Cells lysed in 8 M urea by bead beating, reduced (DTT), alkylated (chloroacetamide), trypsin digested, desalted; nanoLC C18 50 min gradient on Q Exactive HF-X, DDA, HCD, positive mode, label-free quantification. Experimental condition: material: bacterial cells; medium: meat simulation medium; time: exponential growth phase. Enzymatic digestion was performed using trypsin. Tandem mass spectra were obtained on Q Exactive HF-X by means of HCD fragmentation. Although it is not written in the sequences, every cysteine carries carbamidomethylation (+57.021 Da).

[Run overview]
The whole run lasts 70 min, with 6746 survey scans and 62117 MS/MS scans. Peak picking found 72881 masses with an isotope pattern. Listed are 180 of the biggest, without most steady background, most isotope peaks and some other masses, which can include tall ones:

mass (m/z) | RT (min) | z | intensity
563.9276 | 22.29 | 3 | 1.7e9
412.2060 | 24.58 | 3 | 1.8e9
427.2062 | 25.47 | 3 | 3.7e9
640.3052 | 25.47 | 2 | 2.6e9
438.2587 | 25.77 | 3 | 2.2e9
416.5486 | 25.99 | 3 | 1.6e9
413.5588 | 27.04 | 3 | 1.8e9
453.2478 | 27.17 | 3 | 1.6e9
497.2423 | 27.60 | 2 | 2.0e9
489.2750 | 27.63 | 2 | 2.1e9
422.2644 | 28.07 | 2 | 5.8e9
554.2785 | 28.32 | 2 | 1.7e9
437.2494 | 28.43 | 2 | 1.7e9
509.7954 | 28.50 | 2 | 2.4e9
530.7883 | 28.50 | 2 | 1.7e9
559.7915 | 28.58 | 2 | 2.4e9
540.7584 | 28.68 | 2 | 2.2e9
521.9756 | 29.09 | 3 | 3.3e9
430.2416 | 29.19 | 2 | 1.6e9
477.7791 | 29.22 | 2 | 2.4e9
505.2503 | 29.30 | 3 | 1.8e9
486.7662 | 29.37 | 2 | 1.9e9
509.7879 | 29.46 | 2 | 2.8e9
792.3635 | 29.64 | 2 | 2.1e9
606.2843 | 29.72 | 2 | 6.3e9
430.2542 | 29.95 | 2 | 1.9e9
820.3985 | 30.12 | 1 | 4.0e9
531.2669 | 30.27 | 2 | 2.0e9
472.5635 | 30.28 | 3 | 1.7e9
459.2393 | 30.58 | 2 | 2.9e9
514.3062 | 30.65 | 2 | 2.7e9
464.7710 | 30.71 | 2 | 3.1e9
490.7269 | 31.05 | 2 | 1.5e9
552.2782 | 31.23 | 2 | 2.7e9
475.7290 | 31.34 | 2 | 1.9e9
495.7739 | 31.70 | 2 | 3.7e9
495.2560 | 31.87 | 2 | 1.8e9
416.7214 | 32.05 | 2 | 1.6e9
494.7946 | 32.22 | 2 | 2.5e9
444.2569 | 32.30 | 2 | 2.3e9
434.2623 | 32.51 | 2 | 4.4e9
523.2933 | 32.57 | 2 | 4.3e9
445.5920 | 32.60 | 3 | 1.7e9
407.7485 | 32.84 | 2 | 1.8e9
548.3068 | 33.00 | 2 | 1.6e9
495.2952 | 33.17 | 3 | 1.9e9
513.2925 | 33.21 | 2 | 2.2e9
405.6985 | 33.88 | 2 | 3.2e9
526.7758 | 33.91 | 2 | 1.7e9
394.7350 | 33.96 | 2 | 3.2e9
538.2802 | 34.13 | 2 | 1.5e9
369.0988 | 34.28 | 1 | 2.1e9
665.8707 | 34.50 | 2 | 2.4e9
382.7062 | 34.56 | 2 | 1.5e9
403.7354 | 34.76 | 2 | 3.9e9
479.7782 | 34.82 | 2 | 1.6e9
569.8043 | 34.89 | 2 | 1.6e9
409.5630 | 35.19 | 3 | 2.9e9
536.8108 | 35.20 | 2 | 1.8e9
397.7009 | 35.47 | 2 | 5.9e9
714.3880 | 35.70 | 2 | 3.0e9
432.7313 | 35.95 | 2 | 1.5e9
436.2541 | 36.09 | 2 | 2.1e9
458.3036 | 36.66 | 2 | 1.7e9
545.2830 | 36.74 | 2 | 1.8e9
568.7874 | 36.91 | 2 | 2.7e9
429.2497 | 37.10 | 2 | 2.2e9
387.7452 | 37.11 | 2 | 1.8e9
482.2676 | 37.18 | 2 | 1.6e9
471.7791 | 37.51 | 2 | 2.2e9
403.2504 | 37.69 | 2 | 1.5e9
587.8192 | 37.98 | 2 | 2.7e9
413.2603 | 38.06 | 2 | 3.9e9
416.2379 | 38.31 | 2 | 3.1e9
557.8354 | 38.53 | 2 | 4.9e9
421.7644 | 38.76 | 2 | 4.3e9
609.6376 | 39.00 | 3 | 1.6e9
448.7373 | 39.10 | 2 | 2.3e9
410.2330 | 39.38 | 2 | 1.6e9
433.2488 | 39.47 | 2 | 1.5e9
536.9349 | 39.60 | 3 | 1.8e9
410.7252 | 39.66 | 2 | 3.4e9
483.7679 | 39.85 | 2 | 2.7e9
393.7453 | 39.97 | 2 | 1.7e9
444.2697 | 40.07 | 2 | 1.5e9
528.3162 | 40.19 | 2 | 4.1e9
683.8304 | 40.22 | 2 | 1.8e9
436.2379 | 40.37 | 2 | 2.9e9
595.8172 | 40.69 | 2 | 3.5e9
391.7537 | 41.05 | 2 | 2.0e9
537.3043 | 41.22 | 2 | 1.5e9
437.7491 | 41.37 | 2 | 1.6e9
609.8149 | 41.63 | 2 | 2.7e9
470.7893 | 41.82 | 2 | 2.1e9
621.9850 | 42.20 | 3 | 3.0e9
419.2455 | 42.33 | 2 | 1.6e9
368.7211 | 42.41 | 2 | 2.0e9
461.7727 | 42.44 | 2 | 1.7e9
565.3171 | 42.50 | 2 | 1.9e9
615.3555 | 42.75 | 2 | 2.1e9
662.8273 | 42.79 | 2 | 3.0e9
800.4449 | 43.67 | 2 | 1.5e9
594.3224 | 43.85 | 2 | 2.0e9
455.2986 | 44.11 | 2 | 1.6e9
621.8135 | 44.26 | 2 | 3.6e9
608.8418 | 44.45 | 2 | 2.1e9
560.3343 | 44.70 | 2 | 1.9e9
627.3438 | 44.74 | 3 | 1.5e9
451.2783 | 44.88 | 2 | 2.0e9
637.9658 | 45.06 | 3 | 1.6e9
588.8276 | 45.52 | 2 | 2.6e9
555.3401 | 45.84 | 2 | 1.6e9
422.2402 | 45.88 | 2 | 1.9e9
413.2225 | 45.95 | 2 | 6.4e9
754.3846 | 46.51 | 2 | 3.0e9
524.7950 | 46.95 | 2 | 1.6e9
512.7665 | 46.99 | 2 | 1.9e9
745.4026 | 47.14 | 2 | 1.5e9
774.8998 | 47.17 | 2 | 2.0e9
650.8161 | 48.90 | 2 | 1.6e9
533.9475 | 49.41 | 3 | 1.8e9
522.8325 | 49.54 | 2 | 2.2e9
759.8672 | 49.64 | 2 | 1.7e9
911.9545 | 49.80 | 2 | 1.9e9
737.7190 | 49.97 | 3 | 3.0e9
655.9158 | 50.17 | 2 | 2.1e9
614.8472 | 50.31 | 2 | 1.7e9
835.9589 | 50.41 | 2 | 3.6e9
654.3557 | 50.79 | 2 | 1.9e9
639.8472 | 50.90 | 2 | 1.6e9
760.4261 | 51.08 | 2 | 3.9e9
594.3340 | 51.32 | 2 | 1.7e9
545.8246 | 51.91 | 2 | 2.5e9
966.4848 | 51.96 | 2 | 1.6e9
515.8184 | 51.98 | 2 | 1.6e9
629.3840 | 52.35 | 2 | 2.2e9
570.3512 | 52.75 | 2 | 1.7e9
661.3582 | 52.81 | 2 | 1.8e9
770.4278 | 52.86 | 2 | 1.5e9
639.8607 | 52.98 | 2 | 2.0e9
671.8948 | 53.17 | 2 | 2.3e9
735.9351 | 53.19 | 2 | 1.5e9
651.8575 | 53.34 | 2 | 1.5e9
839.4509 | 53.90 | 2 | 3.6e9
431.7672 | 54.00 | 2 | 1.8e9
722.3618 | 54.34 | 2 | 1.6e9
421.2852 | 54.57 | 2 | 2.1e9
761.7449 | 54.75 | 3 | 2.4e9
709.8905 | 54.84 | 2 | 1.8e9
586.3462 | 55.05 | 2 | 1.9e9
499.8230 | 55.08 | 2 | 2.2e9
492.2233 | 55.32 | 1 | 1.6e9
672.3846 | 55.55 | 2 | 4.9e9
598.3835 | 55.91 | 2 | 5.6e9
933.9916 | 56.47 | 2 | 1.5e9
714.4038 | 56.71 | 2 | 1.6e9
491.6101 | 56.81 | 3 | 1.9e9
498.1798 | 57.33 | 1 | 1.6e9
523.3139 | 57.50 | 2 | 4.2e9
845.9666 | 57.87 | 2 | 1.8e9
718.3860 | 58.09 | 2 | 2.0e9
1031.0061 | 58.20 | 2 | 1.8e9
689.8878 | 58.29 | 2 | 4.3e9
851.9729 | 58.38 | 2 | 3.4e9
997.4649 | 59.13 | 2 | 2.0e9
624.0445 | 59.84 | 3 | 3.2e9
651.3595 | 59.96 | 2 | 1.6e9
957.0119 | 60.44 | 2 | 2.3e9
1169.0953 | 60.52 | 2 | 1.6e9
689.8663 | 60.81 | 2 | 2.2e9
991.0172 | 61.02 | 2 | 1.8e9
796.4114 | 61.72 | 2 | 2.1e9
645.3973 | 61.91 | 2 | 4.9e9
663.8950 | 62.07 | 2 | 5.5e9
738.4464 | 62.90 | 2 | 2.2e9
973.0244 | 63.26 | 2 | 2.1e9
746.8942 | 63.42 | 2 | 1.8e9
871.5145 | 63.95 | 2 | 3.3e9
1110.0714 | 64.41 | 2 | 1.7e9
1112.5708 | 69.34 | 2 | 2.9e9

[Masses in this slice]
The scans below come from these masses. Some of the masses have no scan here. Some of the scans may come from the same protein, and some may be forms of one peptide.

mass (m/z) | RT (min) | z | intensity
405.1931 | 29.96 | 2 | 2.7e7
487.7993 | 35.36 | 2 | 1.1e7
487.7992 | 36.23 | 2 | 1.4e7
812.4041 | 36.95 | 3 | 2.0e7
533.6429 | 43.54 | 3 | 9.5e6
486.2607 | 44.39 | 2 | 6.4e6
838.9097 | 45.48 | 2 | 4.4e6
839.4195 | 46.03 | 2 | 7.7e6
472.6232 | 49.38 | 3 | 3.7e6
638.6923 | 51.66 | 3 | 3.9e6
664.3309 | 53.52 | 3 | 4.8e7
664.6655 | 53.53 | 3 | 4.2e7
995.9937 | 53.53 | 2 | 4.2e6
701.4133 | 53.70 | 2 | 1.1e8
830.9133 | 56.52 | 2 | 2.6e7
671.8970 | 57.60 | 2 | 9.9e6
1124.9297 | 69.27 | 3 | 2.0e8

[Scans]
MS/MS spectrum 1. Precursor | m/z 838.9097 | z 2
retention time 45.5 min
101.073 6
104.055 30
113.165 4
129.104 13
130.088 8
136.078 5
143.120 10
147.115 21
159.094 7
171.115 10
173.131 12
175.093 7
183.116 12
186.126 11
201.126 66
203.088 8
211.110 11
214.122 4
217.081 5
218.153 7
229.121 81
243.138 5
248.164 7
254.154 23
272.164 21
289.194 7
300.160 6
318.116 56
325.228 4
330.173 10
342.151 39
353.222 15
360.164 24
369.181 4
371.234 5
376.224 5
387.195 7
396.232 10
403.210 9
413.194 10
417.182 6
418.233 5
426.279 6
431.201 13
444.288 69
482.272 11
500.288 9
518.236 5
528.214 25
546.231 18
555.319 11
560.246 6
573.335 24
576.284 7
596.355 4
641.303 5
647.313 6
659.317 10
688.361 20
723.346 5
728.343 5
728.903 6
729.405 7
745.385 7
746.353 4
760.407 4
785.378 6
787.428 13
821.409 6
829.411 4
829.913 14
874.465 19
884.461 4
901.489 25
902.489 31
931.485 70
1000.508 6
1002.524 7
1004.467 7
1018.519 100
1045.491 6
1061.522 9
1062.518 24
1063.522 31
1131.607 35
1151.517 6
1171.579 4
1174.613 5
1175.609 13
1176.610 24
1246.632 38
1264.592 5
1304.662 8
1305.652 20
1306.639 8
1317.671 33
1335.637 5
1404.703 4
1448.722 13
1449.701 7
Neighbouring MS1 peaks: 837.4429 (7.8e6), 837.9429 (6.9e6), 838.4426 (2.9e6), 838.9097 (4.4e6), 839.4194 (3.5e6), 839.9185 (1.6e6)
Matches:
- NVQALM(ox)DELAGTENR 90%
Protein: LemA family protein (MX635_05630, A0AAW8RE01)
Fragment matches:
imm M	104.055
prec-18^2	829.913
a2	186.126
y12-18^2	659.317
y5	576.284
y9	1004.467
y6	647.313
imm Q	101.073
y10	1151.517
y11	1264.592
y12	1335.637
y13-18^2	723.346
b2	214.122
y7	760.407

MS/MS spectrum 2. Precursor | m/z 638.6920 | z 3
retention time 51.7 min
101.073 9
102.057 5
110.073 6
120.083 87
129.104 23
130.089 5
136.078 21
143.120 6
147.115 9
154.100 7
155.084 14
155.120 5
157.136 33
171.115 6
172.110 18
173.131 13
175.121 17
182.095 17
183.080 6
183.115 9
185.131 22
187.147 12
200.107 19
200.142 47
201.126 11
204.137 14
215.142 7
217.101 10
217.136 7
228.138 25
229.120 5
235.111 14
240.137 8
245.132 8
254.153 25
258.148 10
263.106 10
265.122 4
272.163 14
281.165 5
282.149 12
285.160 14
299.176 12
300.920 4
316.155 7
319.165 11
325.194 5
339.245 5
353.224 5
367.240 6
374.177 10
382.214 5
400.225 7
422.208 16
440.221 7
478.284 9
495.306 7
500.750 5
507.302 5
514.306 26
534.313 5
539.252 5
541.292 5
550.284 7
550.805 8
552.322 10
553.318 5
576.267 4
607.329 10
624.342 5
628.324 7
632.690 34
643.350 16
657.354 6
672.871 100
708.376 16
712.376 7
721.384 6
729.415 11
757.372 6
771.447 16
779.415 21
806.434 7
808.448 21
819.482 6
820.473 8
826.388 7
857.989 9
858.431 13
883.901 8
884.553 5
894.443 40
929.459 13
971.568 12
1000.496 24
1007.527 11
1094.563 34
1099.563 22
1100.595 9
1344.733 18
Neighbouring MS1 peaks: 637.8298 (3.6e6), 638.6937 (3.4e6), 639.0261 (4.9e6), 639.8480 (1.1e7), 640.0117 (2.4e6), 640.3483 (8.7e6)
Matches:
- QAVGTIPFESLKEPLER 99%
Protein: LysR family transcriptional regulator (CKN69_12705, A0A2R8A290)
Fragment matches:
y11^2	672.871
imm F	120.083
prec-18^3	632.690
y4	514.306
int AVG	228.138
int GTI-18	254.153
y14^2	808.448
b2	200.107
a2	172.110
y11	1344.733
b2-18	182.095
y1	175.121
y6	771.447
y5	643.350
int GTI	272.163
y8	971.568
b3	299.176
b3-17	282.149
y12^2	729.415
int VGT	258.148
b6-18	552.322
int PFE	374.177
a1	101.073
y15^2	857.989
y9^2	550.805
int VGT-18	240.137
b5-17	440.221
y3-17	400.225
b2-17	183.080
imm E	102.057
b3-18	281.165
y10^2	624.342

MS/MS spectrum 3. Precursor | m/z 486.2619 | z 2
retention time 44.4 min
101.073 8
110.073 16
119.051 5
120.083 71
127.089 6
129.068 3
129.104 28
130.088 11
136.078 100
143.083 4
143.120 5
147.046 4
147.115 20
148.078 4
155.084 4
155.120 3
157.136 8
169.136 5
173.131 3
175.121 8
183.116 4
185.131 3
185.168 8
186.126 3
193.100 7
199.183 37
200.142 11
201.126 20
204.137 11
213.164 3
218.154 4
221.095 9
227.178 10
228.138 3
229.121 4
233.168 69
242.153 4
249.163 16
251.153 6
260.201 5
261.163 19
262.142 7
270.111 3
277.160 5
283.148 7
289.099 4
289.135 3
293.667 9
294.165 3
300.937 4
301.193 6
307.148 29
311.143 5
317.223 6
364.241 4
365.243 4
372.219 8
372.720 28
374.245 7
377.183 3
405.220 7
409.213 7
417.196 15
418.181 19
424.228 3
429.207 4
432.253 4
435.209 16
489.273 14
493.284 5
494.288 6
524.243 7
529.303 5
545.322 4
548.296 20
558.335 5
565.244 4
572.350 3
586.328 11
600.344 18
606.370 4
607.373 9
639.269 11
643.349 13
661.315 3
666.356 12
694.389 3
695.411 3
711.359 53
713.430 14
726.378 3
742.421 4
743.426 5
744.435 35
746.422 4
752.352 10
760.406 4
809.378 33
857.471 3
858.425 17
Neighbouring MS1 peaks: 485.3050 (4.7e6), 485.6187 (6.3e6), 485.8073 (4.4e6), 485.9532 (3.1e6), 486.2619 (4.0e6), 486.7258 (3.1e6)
Matches:
- LFYIQCK 99%
Protein: LysR family transcriptional regulator (CKN69_12705, A0A2R8A290)
Fragment matches:
imm Y	136.078
imm F	120.083
a2	233.168
y5	711.359
y2	307.148
y1-18	129.104
y4	548.296
y1	147.115
y3-17	418.181
b2	261.163
y6	858.425
y3	435.209
y3-18	417.196
y1-17	130.088
imm Q	101.073
int YIQ	405.220
b3	424.228
y2-18	289.135
Another precursor seems to contribute: YGLDDFDK/2 at m/z 486.73, with b2 221.095, y2 262.142, y3 409.213, y4 524.243, y5 639.269, y6 752.352, y7 809.378

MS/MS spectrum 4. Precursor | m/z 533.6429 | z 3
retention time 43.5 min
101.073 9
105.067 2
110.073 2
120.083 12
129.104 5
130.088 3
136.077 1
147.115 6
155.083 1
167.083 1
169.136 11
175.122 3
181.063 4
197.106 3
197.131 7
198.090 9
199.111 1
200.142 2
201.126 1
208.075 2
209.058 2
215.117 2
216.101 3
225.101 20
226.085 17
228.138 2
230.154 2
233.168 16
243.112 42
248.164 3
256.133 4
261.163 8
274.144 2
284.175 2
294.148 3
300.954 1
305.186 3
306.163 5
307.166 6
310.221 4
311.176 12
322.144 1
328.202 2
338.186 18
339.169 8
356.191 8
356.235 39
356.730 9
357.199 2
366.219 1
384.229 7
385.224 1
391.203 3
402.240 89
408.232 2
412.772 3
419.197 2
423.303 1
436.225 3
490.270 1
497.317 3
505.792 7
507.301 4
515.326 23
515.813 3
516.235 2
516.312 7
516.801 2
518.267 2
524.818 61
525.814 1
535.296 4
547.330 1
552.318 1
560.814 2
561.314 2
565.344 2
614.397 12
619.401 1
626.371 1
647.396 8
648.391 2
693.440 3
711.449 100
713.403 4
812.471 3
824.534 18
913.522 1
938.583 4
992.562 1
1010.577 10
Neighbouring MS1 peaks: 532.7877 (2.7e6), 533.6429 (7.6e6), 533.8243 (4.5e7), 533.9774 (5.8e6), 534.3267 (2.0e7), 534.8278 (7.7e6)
Matches:
- LFISQPTVSTQIHK 99%
Protein: LysR family transcriptional regulator (CKN69_12705, A0A2R8A290)
Fragment matches:
b3-18	356.235
a2	233.168
imm F	120.083
y9	1010.577
imm Q	101.073
b2	261.163
y9^2	505.792
y1	147.115
y1-18	129.104
y6	713.403
y1-17	130.088
y7	812.471
y2	284.175
y10-17^2	561.314
y10-18^2	560.814
imm H	110.073
y8	913.522
y9-18	992.562
y5	626.371
Another precursor seems to contribute: QNLPVLPGTK/2 at m/z 533.82, with b2 243.112, y2 248.164, y3 305.186, y4 402.240, y5 515.326, b5 552.318, y6 614.397, y7 711.449, y8 824.534, y9 938.583

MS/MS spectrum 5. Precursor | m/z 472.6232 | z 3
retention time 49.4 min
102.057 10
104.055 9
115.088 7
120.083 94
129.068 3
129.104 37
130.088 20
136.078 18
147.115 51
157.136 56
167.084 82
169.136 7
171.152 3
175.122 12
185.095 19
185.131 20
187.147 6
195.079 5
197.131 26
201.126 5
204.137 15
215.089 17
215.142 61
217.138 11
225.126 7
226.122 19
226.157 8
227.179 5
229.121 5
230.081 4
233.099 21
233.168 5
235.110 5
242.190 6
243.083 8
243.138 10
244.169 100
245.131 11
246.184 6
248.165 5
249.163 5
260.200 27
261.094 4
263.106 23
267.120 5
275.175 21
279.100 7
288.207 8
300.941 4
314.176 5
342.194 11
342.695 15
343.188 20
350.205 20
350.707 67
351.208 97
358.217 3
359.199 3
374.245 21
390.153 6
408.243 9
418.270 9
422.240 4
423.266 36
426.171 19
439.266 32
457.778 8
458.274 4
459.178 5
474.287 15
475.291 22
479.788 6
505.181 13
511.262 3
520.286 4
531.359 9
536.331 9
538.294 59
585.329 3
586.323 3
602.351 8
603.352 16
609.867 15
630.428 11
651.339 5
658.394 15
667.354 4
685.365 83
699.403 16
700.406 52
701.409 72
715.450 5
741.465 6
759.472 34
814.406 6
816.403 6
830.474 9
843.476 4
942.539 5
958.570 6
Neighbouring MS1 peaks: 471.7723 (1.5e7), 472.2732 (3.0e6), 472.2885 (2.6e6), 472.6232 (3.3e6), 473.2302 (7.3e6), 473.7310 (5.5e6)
Matches:
- VPFLKDELVVAGK as its M+1 isotope 98%
Protein: LysR family transcriptional regulator (CKN69_12705, A0A2R8A290)
Fragment matches:
b6^2 iso1	351.208
imm F	120.083
b6 iso1	701.409
b6^2	350.707
b6	700.406
y1	147.115
y1-18	129.104
y12^3	439.266
b2	197.131
y4	374.245
y3	275.175
y1-17	130.088
y12^2	658.394
y11^2	609.867
y2	204.137
b6-17^2 iso1	342.695
b6-17^2	342.194
imm E	102.057
y8	830.474
y10^2	536.331
a2	169.136
y9	958.570
y9^2	479.788
y7	715.450
b8	942.539
int PFL	358.217

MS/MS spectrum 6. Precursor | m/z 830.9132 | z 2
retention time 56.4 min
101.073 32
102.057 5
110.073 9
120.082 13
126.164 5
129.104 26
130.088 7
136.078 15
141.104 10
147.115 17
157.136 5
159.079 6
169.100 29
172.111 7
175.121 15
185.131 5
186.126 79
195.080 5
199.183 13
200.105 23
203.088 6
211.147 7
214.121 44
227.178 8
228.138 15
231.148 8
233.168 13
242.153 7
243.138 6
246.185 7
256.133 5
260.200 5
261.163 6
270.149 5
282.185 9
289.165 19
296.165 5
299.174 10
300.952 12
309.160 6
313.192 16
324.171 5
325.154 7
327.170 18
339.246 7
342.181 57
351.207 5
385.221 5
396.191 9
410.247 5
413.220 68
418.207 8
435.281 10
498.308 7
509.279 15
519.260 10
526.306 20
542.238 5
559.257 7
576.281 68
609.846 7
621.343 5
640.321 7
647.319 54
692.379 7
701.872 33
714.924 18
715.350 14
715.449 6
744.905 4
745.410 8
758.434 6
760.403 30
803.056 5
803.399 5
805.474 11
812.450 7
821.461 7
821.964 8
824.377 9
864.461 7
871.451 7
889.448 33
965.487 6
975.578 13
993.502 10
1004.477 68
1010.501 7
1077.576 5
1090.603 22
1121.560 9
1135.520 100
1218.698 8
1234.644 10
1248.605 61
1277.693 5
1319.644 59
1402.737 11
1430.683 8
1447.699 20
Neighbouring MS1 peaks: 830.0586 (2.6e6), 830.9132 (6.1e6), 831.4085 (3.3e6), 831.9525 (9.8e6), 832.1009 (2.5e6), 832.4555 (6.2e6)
Relative to scan 1, the neutral mass is about 15.99 Da lighter. Shared peaks include scan 1's b2, y5, y6, y7 and y9. Moved by the same mass: that scan's y10 to 1135.520, y11 to 1248.605, y12 to 1319.644.
Matches:
- NVQALMDELAGTENR 99%
Protein: LemA family protein (MX635_05630, A0AAW8RE01)
Fragment matches:
y10	1135.520
a2	186.126
y5	576.281
y9	1004.477
b4	413.220
y11	1248.605
y12	1319.644
b3	342.181
y6	647.319
b2	214.121
y8	889.448
imm Q	101.073
y7	760.403
int QA	200.105
b5	526.306
y13	1447.699
y2	289.165
int QAL	313.192
y1	175.121
int VQ	228.138
b5-17	509.279
y13-18^2	715.350
int VQA	299.174
y4	519.260
b4-17	396.191
y3	418.207
y13-17	1430.683
a5	498.308
int LAG	242.153
b3-17	325.154
int QA-28	172.111
b6-17	640.321
y5-17	559.257
int GT	159.079
int EL	243.138
int AL	185.131
imm E	102.057
b3-18	324.171
int AL-28	157.136

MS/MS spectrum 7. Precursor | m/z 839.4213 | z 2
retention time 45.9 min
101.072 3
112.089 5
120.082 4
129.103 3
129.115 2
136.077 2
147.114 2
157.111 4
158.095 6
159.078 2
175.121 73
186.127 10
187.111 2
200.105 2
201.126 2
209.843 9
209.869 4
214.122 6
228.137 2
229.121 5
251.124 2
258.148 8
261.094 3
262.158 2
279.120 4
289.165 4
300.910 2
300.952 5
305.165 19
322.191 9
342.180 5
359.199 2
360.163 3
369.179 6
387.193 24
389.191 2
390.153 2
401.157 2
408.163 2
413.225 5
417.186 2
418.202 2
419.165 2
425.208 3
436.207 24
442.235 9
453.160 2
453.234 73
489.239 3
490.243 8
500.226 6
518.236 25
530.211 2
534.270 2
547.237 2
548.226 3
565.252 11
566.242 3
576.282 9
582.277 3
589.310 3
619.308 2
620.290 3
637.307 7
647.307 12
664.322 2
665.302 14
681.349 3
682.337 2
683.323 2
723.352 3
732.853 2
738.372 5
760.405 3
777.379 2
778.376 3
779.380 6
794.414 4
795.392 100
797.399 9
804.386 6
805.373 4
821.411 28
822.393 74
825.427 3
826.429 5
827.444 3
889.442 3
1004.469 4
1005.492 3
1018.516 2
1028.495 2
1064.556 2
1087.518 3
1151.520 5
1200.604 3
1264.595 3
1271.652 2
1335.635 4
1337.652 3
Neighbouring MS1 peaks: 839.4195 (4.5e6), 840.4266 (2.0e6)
Matches:
- NVQALM(ox)DELAGTENR as its M+1 isotope 90%
Protein: LemA family protein (MX635_05630, A0AAW8RE01)
Fragment matches:
y1	175.121
y6	647.307
a2	186.127
y5	576.282
y1-17	158.095
b2	214.122
b3	342.180
imm R-17	112.089
b4	413.225
y10	1151.520
y2	289.165
y1-18	157.111
y9	1004.469
y12	1335.635
y13-18^2	723.352
y7	760.405
y11	1264.595
imm Q	101.072
y8	889.442
y11-64	1200.604
y10-64	1087.518
imm R	129.115
y3	418.202

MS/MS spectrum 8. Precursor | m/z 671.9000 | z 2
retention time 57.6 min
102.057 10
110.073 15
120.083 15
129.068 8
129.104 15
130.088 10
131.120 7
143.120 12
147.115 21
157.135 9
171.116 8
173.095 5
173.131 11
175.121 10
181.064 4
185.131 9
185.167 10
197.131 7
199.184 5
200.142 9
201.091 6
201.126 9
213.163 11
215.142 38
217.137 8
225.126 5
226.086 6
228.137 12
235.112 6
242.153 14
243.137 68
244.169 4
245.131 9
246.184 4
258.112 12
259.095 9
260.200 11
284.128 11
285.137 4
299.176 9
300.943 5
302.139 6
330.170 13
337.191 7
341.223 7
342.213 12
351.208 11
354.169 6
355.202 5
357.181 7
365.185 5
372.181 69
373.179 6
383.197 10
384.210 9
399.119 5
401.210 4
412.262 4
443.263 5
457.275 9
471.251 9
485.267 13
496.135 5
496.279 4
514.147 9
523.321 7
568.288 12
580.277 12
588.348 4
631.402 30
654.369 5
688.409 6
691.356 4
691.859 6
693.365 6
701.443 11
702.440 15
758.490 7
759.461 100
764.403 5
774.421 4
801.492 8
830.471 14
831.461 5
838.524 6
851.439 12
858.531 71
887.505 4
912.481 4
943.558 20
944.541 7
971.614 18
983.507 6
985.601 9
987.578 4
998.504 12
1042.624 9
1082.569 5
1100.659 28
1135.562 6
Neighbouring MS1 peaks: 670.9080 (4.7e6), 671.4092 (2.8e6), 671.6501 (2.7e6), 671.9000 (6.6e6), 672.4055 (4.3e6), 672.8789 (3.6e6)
Matches:
- LEEIVGAPLFVR 99%
Protein: LysR family transcriptional regulator (CKN69_12705, A0A2R8A290)
Fragment matches:
y7	759.461
y8	858.531
b3	372.181
b2	243.137
a2	215.142
y5	631.402
y10	1100.659
y9	971.614
imm F	120.083
y6	702.440
b4	485.267
int VGA	228.137
int IV	213.163
imm E	102.057
int IV-28	185.167
y1	175.121
int EE	259.095
int EEIV	471.251
int GA	129.068
int IVGA	341.223
b3-18	354.169
b2-18	225.126
Another precursor seems to contribute: ENGDDVFVHFSAIGGDGFK/3 at m/z 670.99, with y1 147.115, y3 351.208, y6 580.277, y7 693.365, y8 764.403, y9 851.439, y10 998.504, y11 1135.562

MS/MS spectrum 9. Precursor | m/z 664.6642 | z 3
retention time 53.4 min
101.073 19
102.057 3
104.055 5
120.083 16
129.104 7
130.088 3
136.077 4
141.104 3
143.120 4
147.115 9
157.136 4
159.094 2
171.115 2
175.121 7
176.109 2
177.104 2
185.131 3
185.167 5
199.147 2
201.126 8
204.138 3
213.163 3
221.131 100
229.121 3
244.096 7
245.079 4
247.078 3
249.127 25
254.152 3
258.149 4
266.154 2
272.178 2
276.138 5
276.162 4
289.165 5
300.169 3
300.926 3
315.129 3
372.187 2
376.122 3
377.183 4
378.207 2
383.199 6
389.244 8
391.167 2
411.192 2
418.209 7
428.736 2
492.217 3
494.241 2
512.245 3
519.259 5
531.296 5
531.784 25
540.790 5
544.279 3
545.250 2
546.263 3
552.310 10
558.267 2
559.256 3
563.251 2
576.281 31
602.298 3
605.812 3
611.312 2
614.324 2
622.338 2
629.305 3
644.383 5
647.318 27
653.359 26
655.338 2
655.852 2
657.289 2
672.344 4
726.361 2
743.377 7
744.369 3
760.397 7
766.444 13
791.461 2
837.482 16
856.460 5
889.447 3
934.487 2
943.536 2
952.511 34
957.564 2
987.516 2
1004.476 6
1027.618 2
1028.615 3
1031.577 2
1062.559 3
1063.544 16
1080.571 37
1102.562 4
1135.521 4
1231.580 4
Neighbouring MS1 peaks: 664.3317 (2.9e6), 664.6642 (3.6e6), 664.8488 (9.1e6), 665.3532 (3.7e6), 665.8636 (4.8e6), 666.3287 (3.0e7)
Matches:
- SDKNVQALMDELAGTENR as its M+1 isotope 99%
Protein: LemA family protein (MX635_05630, A0AAW8RE01)
Fragment matches:
y5	576.281
y6	647.318
imm Q	101.073
b7	743.377
y7	760.397
y1	175.121
y3	418.209
y9	1004.476
y2	289.165
y4	519.259
b8	856.460
imm M	104.055
b11	1231.580
y10	1135.521
b6	672.344
imm E	102.057
int MDE	376.122
y6-18	629.305
b5	544.279
y8	889.447
y5-17	559.256
y5-18	558.267
b8^2	428.736

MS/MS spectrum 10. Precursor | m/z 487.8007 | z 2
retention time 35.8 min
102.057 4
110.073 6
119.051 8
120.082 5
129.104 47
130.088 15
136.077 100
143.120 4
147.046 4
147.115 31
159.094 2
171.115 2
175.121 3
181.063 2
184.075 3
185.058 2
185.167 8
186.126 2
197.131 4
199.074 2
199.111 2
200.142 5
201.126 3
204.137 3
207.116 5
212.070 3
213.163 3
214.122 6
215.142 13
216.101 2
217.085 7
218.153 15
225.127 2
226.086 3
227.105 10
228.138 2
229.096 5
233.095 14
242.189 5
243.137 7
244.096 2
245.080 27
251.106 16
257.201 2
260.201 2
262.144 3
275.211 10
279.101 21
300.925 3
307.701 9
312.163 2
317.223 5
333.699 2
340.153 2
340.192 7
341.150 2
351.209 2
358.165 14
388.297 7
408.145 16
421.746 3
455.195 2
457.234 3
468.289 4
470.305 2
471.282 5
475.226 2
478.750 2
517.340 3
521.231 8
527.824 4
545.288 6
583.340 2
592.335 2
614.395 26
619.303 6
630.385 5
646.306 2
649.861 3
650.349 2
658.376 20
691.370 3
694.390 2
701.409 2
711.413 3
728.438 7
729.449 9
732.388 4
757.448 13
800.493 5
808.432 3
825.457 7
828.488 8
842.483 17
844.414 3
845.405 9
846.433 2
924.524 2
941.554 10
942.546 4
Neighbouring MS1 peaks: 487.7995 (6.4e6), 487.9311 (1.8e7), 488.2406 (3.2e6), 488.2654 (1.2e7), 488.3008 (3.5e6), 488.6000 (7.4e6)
Matches:
- RFPGSIVAK 95%
- RFGPSIVAK 5%
These differ by one swap of neighbours.
Protein: LemA family protein (MX635_05630, A0AAW8RE01)
Fragment matches (best match):
y1-18	129.104
y1	147.115
b6	658.376
y2	218.153
y1-17	130.088
b7	757.448
a7	729.449
b8	828.488
b5	545.288
y3	317.223
a6	630.385
a8	800.493
y2-18	200.142
imm F	120.082
y5	517.340
y2-17	201.126
Another precursor seems to contribute: YDELVNNPEIKK/3 at m/z 487.93, with y2 275.211, b2 279.101, y3 388.297, b3 408.145, b4 521.231, y5 614.395, y6 728.438, y7 842.483, y8 941.554

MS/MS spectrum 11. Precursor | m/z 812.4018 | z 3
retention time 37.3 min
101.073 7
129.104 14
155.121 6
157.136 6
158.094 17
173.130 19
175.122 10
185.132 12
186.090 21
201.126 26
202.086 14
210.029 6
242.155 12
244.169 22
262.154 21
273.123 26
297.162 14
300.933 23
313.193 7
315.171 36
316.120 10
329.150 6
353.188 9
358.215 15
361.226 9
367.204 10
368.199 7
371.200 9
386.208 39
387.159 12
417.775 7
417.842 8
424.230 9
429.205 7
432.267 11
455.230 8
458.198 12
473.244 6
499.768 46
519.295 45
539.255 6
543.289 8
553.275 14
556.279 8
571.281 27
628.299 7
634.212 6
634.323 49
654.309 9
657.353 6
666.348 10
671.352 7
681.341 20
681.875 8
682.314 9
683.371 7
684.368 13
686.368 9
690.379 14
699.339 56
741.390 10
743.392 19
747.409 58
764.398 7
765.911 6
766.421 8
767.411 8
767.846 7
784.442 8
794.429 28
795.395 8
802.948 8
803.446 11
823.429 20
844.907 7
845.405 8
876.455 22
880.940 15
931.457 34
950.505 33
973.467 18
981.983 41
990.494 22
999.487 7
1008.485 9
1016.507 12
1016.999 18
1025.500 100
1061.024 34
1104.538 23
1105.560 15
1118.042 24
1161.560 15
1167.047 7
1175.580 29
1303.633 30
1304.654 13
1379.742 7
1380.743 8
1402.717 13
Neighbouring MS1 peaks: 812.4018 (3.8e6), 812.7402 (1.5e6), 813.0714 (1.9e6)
Matches:
- LSNASTTDDKVQANNELDSAVSR 99%
Protein: LemA family protein (MX635_05630, A0AAW8RE01)
Fragment matches:
y19^2	1025.500
y7	747.409
y6	634.323
y5	519.295
y18^2	981.983
b4	386.208
b3	315.171
y17^2	931.457
y20^2	1061.024
y12	1303.633
y11	1175.580
int SNA	273.123
b2	201.126
y21^2	1118.042
y10	1104.538
y9	990.494
y8	876.455
y2	262.154
int NA	186.090
y15^2	823.429
a2	173.130
y9-17	973.467
y19-17^2	1016.999
y1-17	158.094
a4	358.215
y16^2	880.940
y22^2	1161.560
b3-18	297.162
int SN	202.086
y13	1402.717
y19-18^2	1016.507
y4	432.267
y1	175.122
y3	361.226
b5-18	455.230
b16^2 iso1	845.405
b6-18	556.279
imm Q	101.073
b4-18	368.199
b16^2	844.907
y14^2	765.911
b5	473.244

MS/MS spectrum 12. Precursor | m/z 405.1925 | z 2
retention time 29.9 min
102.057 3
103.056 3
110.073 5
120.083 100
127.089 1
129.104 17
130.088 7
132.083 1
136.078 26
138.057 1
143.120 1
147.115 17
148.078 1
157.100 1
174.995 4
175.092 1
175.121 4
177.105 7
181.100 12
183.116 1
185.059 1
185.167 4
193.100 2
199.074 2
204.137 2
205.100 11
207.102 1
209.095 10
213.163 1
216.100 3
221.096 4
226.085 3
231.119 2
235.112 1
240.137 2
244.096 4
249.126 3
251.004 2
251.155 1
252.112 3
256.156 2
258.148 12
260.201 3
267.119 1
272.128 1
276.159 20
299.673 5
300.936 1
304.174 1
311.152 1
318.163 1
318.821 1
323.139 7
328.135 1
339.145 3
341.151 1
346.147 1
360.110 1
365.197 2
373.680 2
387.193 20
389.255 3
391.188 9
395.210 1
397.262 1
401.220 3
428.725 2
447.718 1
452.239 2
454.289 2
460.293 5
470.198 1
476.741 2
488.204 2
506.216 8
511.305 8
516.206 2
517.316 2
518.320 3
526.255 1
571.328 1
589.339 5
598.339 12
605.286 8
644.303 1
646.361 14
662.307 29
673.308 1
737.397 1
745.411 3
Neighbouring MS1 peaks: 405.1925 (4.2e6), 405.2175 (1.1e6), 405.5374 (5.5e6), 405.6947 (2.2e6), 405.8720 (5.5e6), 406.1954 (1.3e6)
Matches:
- FGVDEDK 75%
- FGVDDEK 25%
These differ by one swap of neighbours.
Protein: Acyl carrier protein (acpP, A0AAW9JU59), if the peptide is right
Fragment matches (best match):
imm F	120.083
y6	662.307
y1	147.115
y1-18	129.104
b2	205.100
y3	391.188
y4	506.216
y5	605.286
y1-17	130.088
a2	177.105
imm E	102.057
y4-18	488.204
int DED	360.110
b3	304.174
y6-18	644.303
int GV	157.100
int GVD	272.128
Another precursor seems to contribute: YGEATLR/2 at m/z 405.22, with y1 175.121, b2 221.096, y3 389.255, y4 460.293, y5 589.339, y6 646.361

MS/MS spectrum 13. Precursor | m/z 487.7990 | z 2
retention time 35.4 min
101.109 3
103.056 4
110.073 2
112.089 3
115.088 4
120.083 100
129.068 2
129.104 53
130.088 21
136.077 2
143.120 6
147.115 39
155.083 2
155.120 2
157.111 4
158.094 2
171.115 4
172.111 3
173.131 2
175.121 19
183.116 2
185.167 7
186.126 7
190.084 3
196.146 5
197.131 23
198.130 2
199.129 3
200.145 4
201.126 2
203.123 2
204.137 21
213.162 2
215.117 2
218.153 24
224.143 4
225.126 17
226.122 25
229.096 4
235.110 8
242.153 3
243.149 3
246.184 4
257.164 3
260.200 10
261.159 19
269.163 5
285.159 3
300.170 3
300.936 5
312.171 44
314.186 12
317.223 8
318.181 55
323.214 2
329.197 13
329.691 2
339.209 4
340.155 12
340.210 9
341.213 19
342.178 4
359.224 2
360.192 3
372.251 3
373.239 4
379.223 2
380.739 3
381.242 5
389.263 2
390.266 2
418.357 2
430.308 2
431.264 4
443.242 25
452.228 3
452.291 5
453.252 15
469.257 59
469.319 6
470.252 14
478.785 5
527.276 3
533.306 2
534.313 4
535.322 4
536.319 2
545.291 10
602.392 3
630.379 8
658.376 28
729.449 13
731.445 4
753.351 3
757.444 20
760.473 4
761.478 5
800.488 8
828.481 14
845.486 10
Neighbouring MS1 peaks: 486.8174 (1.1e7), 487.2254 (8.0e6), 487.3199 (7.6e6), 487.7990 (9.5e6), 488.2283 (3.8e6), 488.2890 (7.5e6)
The same precursor as scan 10 and at about the same time. The peaks in common include that scan's b5, b6, b7, b8, y1, y2 and y3.
Matches:
- RFPGSIVAK 99%
Protein: LemA family protein (MX635_05630, A0AAW8RE01)
Fragment matches:
imm F	120.083
y1-18	129.104
y1	147.115
b6	658.376
y2	218.153
y1-17	130.088
b7	757.444
b8	828.481
a7	729.449
b5	545.291
a6	630.379
a8	800.488
y3	317.223
a3	373.239
imm K	101.109
b5-18	527.276
imm R-17	112.089
y2-17	201.126
b6^2	329.691
b7^2	379.223
y4	430.308

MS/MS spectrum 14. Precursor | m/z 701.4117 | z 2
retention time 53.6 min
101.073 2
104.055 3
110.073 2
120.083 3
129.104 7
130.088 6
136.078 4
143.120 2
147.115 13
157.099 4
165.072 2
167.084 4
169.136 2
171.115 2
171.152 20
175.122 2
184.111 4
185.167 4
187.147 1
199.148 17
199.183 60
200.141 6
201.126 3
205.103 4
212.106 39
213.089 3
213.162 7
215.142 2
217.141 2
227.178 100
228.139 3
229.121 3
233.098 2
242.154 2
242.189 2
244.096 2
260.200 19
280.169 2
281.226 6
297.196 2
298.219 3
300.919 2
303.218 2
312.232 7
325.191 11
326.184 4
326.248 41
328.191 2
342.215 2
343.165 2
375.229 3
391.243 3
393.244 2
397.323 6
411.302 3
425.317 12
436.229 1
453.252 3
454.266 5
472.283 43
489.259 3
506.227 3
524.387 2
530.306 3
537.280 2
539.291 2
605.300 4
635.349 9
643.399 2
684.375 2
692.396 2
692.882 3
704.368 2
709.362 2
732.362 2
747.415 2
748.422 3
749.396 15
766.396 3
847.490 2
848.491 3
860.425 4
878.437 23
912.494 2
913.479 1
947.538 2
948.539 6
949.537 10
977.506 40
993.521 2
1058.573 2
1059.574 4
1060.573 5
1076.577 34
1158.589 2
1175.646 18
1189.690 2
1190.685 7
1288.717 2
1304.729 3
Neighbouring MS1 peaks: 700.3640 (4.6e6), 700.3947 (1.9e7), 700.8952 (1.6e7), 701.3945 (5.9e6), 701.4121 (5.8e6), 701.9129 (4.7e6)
Matches:
- LLVVVENYPDLK 99%
Protein: LemA family protein (MX635_05630, A0AAW8RE01)
Fragment matches:
b2	227.178
a2	199.183
y4	472.283
b3	326.248
y8	977.506
y9	1076.577
y7	878.437
int VV-28	171.152
y2	260.200
y10	1175.646
int VV	199.148
y6	749.396
y1	147.115
b4	425.317
y5	635.349
y1-18	129.104
int LVV	312.232
int LV	213.162
y1-17	130.088
a4	397.323
imm Y	136.078
int LV-28	185.167
y7-18	860.425
int LVVV	411.302
int PD	213.089
int VVV	298.219
y3	375.229
y8^2	489.259
int VE	229.121
int VE-28	201.126
int VEN	343.165
y6-17	732.362
int EN	244.096
y9-18	1058.573
b5	524.387
int VVE	328.191
y2-18	242.189

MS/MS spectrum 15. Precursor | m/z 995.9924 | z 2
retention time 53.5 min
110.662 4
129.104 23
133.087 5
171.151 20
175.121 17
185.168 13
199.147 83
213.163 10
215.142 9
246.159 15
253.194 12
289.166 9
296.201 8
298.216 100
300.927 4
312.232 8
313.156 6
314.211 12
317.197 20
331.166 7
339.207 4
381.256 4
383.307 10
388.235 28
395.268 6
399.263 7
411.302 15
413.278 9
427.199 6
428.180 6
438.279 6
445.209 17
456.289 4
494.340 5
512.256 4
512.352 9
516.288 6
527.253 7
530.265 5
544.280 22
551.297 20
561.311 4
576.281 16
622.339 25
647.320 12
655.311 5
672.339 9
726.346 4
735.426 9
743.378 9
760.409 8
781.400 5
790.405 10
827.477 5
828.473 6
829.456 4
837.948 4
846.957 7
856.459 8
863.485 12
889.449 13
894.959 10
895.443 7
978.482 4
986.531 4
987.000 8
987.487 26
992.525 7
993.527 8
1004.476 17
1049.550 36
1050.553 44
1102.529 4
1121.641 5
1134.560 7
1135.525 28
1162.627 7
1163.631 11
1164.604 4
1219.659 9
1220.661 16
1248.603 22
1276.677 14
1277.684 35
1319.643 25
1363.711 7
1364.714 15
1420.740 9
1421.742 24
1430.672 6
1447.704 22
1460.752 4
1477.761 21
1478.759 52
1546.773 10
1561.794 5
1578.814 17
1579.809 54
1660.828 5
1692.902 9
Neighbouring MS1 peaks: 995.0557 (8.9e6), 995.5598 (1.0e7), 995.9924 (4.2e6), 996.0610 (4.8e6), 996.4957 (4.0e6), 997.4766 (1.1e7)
Against scan 6, this peptide measures about 330.16 Da heavier. Shared peaks include that scan's y6, y7, y8, y9, y10, y11, y12 and y13. Shifted by that mass: scan 6's b2 to 544.280 (b5 here), b3 to 672.339 (b6 here), b4 to 743.378 (b7 here), b5 to 856.459 (b8 here).
Matches:
- SDKNVQALMDELAGTENR 99%
Protein: LemA family protein (MX635_05630, A0AAW8RE01)
Fragment matches:
y10	1135.525
y12	1319.643
y11	1248.603
y13	1447.704
b5	544.280
y1	175.121
b4	445.209
y9	1004.476
y5	576.281
y8	889.449
y6	647.320
y16^2	894.959
y14	1546.773
y2	289.166
b6	672.339
b7	743.378
y7	760.409
b8	856.459
b5-17	527.253
b3	331.166
y13-17	1430.672
a5	516.288
b4-17	428.180
b4-18	427.199
a8	828.473
b3-18	313.156
y15	1660.828
b6-17	655.311
b10	1102.529
b7-17	726.346
Another precursor seems to contribute: VVVITGGSGGLGEQIAYAAAR/2 at m/z 995.06, with b2 199.147, y2 246.159, b3 298.216, y3 317.197, y4 388.235, b4 411.302, b5 512.352, y5 551.297, y6 622.339, y7 735.426, b10 827.477, y8 863.485, y9 992.525, y10 1049.550, y12 1219.659, y13 1276.677, y14 1363.711, y15 1420.740, y16 1477.761, y17 1578.814

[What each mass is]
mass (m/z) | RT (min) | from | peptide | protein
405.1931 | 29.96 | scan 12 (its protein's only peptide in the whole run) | FGVDEDK (uncertain) | acpP, if the peptide is right (rests on one peptide)
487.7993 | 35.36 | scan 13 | RFPGSIVAK | LemA family protein (A0AAW8RE01)
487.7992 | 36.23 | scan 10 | RFPGSIVAK | LemA family protein (A0AAW8RE01)
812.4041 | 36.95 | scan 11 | LSNASTTDDKVQANNELDSAVSR | LemA family protein (A0AAW8RE01)
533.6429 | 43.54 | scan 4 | LFISQPTVSTQIHK | LysR family transcriptional regulator (A0A2R8A290)
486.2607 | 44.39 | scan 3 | LFYIQCK | LysR family transcriptional regulator (A0A2R8A290)
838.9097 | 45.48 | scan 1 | NVQALM(ox)DELAGTENR | LemA family protein (A0AAW8RE01)
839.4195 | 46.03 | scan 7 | NVQALM(ox)DELAGTENR as its M+1 isotope | LemA family protein (A0AAW8RE01)
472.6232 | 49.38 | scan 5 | VPFLKDELVVAGK as its M+1 isotope | LysR family transcriptional regulator (A0A2R8A290)
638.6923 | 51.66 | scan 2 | QAVGTIPFESLKEPLER | LysR family transcriptional regulator (A0A2R8A290)
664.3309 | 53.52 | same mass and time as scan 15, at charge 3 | SDKNVQALMDELAGTENR | LemA family protein (A0AAW8RE01)
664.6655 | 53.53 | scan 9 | SDKNVQALMDELAGTENR as its M+1 isotope | LemA family protein (A0AAW8RE01)
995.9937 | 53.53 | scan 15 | SDKNVQALMDELAGTENR | LemA family protein (A0AAW8RE01)
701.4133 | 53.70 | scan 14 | LLVVVENYPDLK | LemA family protein (A0AAW8RE01)
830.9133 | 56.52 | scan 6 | NVQALMDELAGTENR | LemA family protein (A0AAW8RE01)
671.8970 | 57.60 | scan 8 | LEEIVGAPLFVR | LysR family transcriptional regulator (A0A2R8A290)
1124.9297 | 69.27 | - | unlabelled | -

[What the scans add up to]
- Scans 1, 6, 7, 9, 10, 11, 13, 14 and 15: 5 peptides of LemA family protein (MX635_05630, A0AAW8RE01). These scans cover residues 82-134 and 155-163 of its 190 residues.
- Scans 2, 3, 4, 5 and 8: 5 peptides of LysR family transcriptional regulator (CKN69_12705, A0A2R8A290). These scans cover residues 44-69, 83-89, 178-190 and 248-264 of its 291 residues.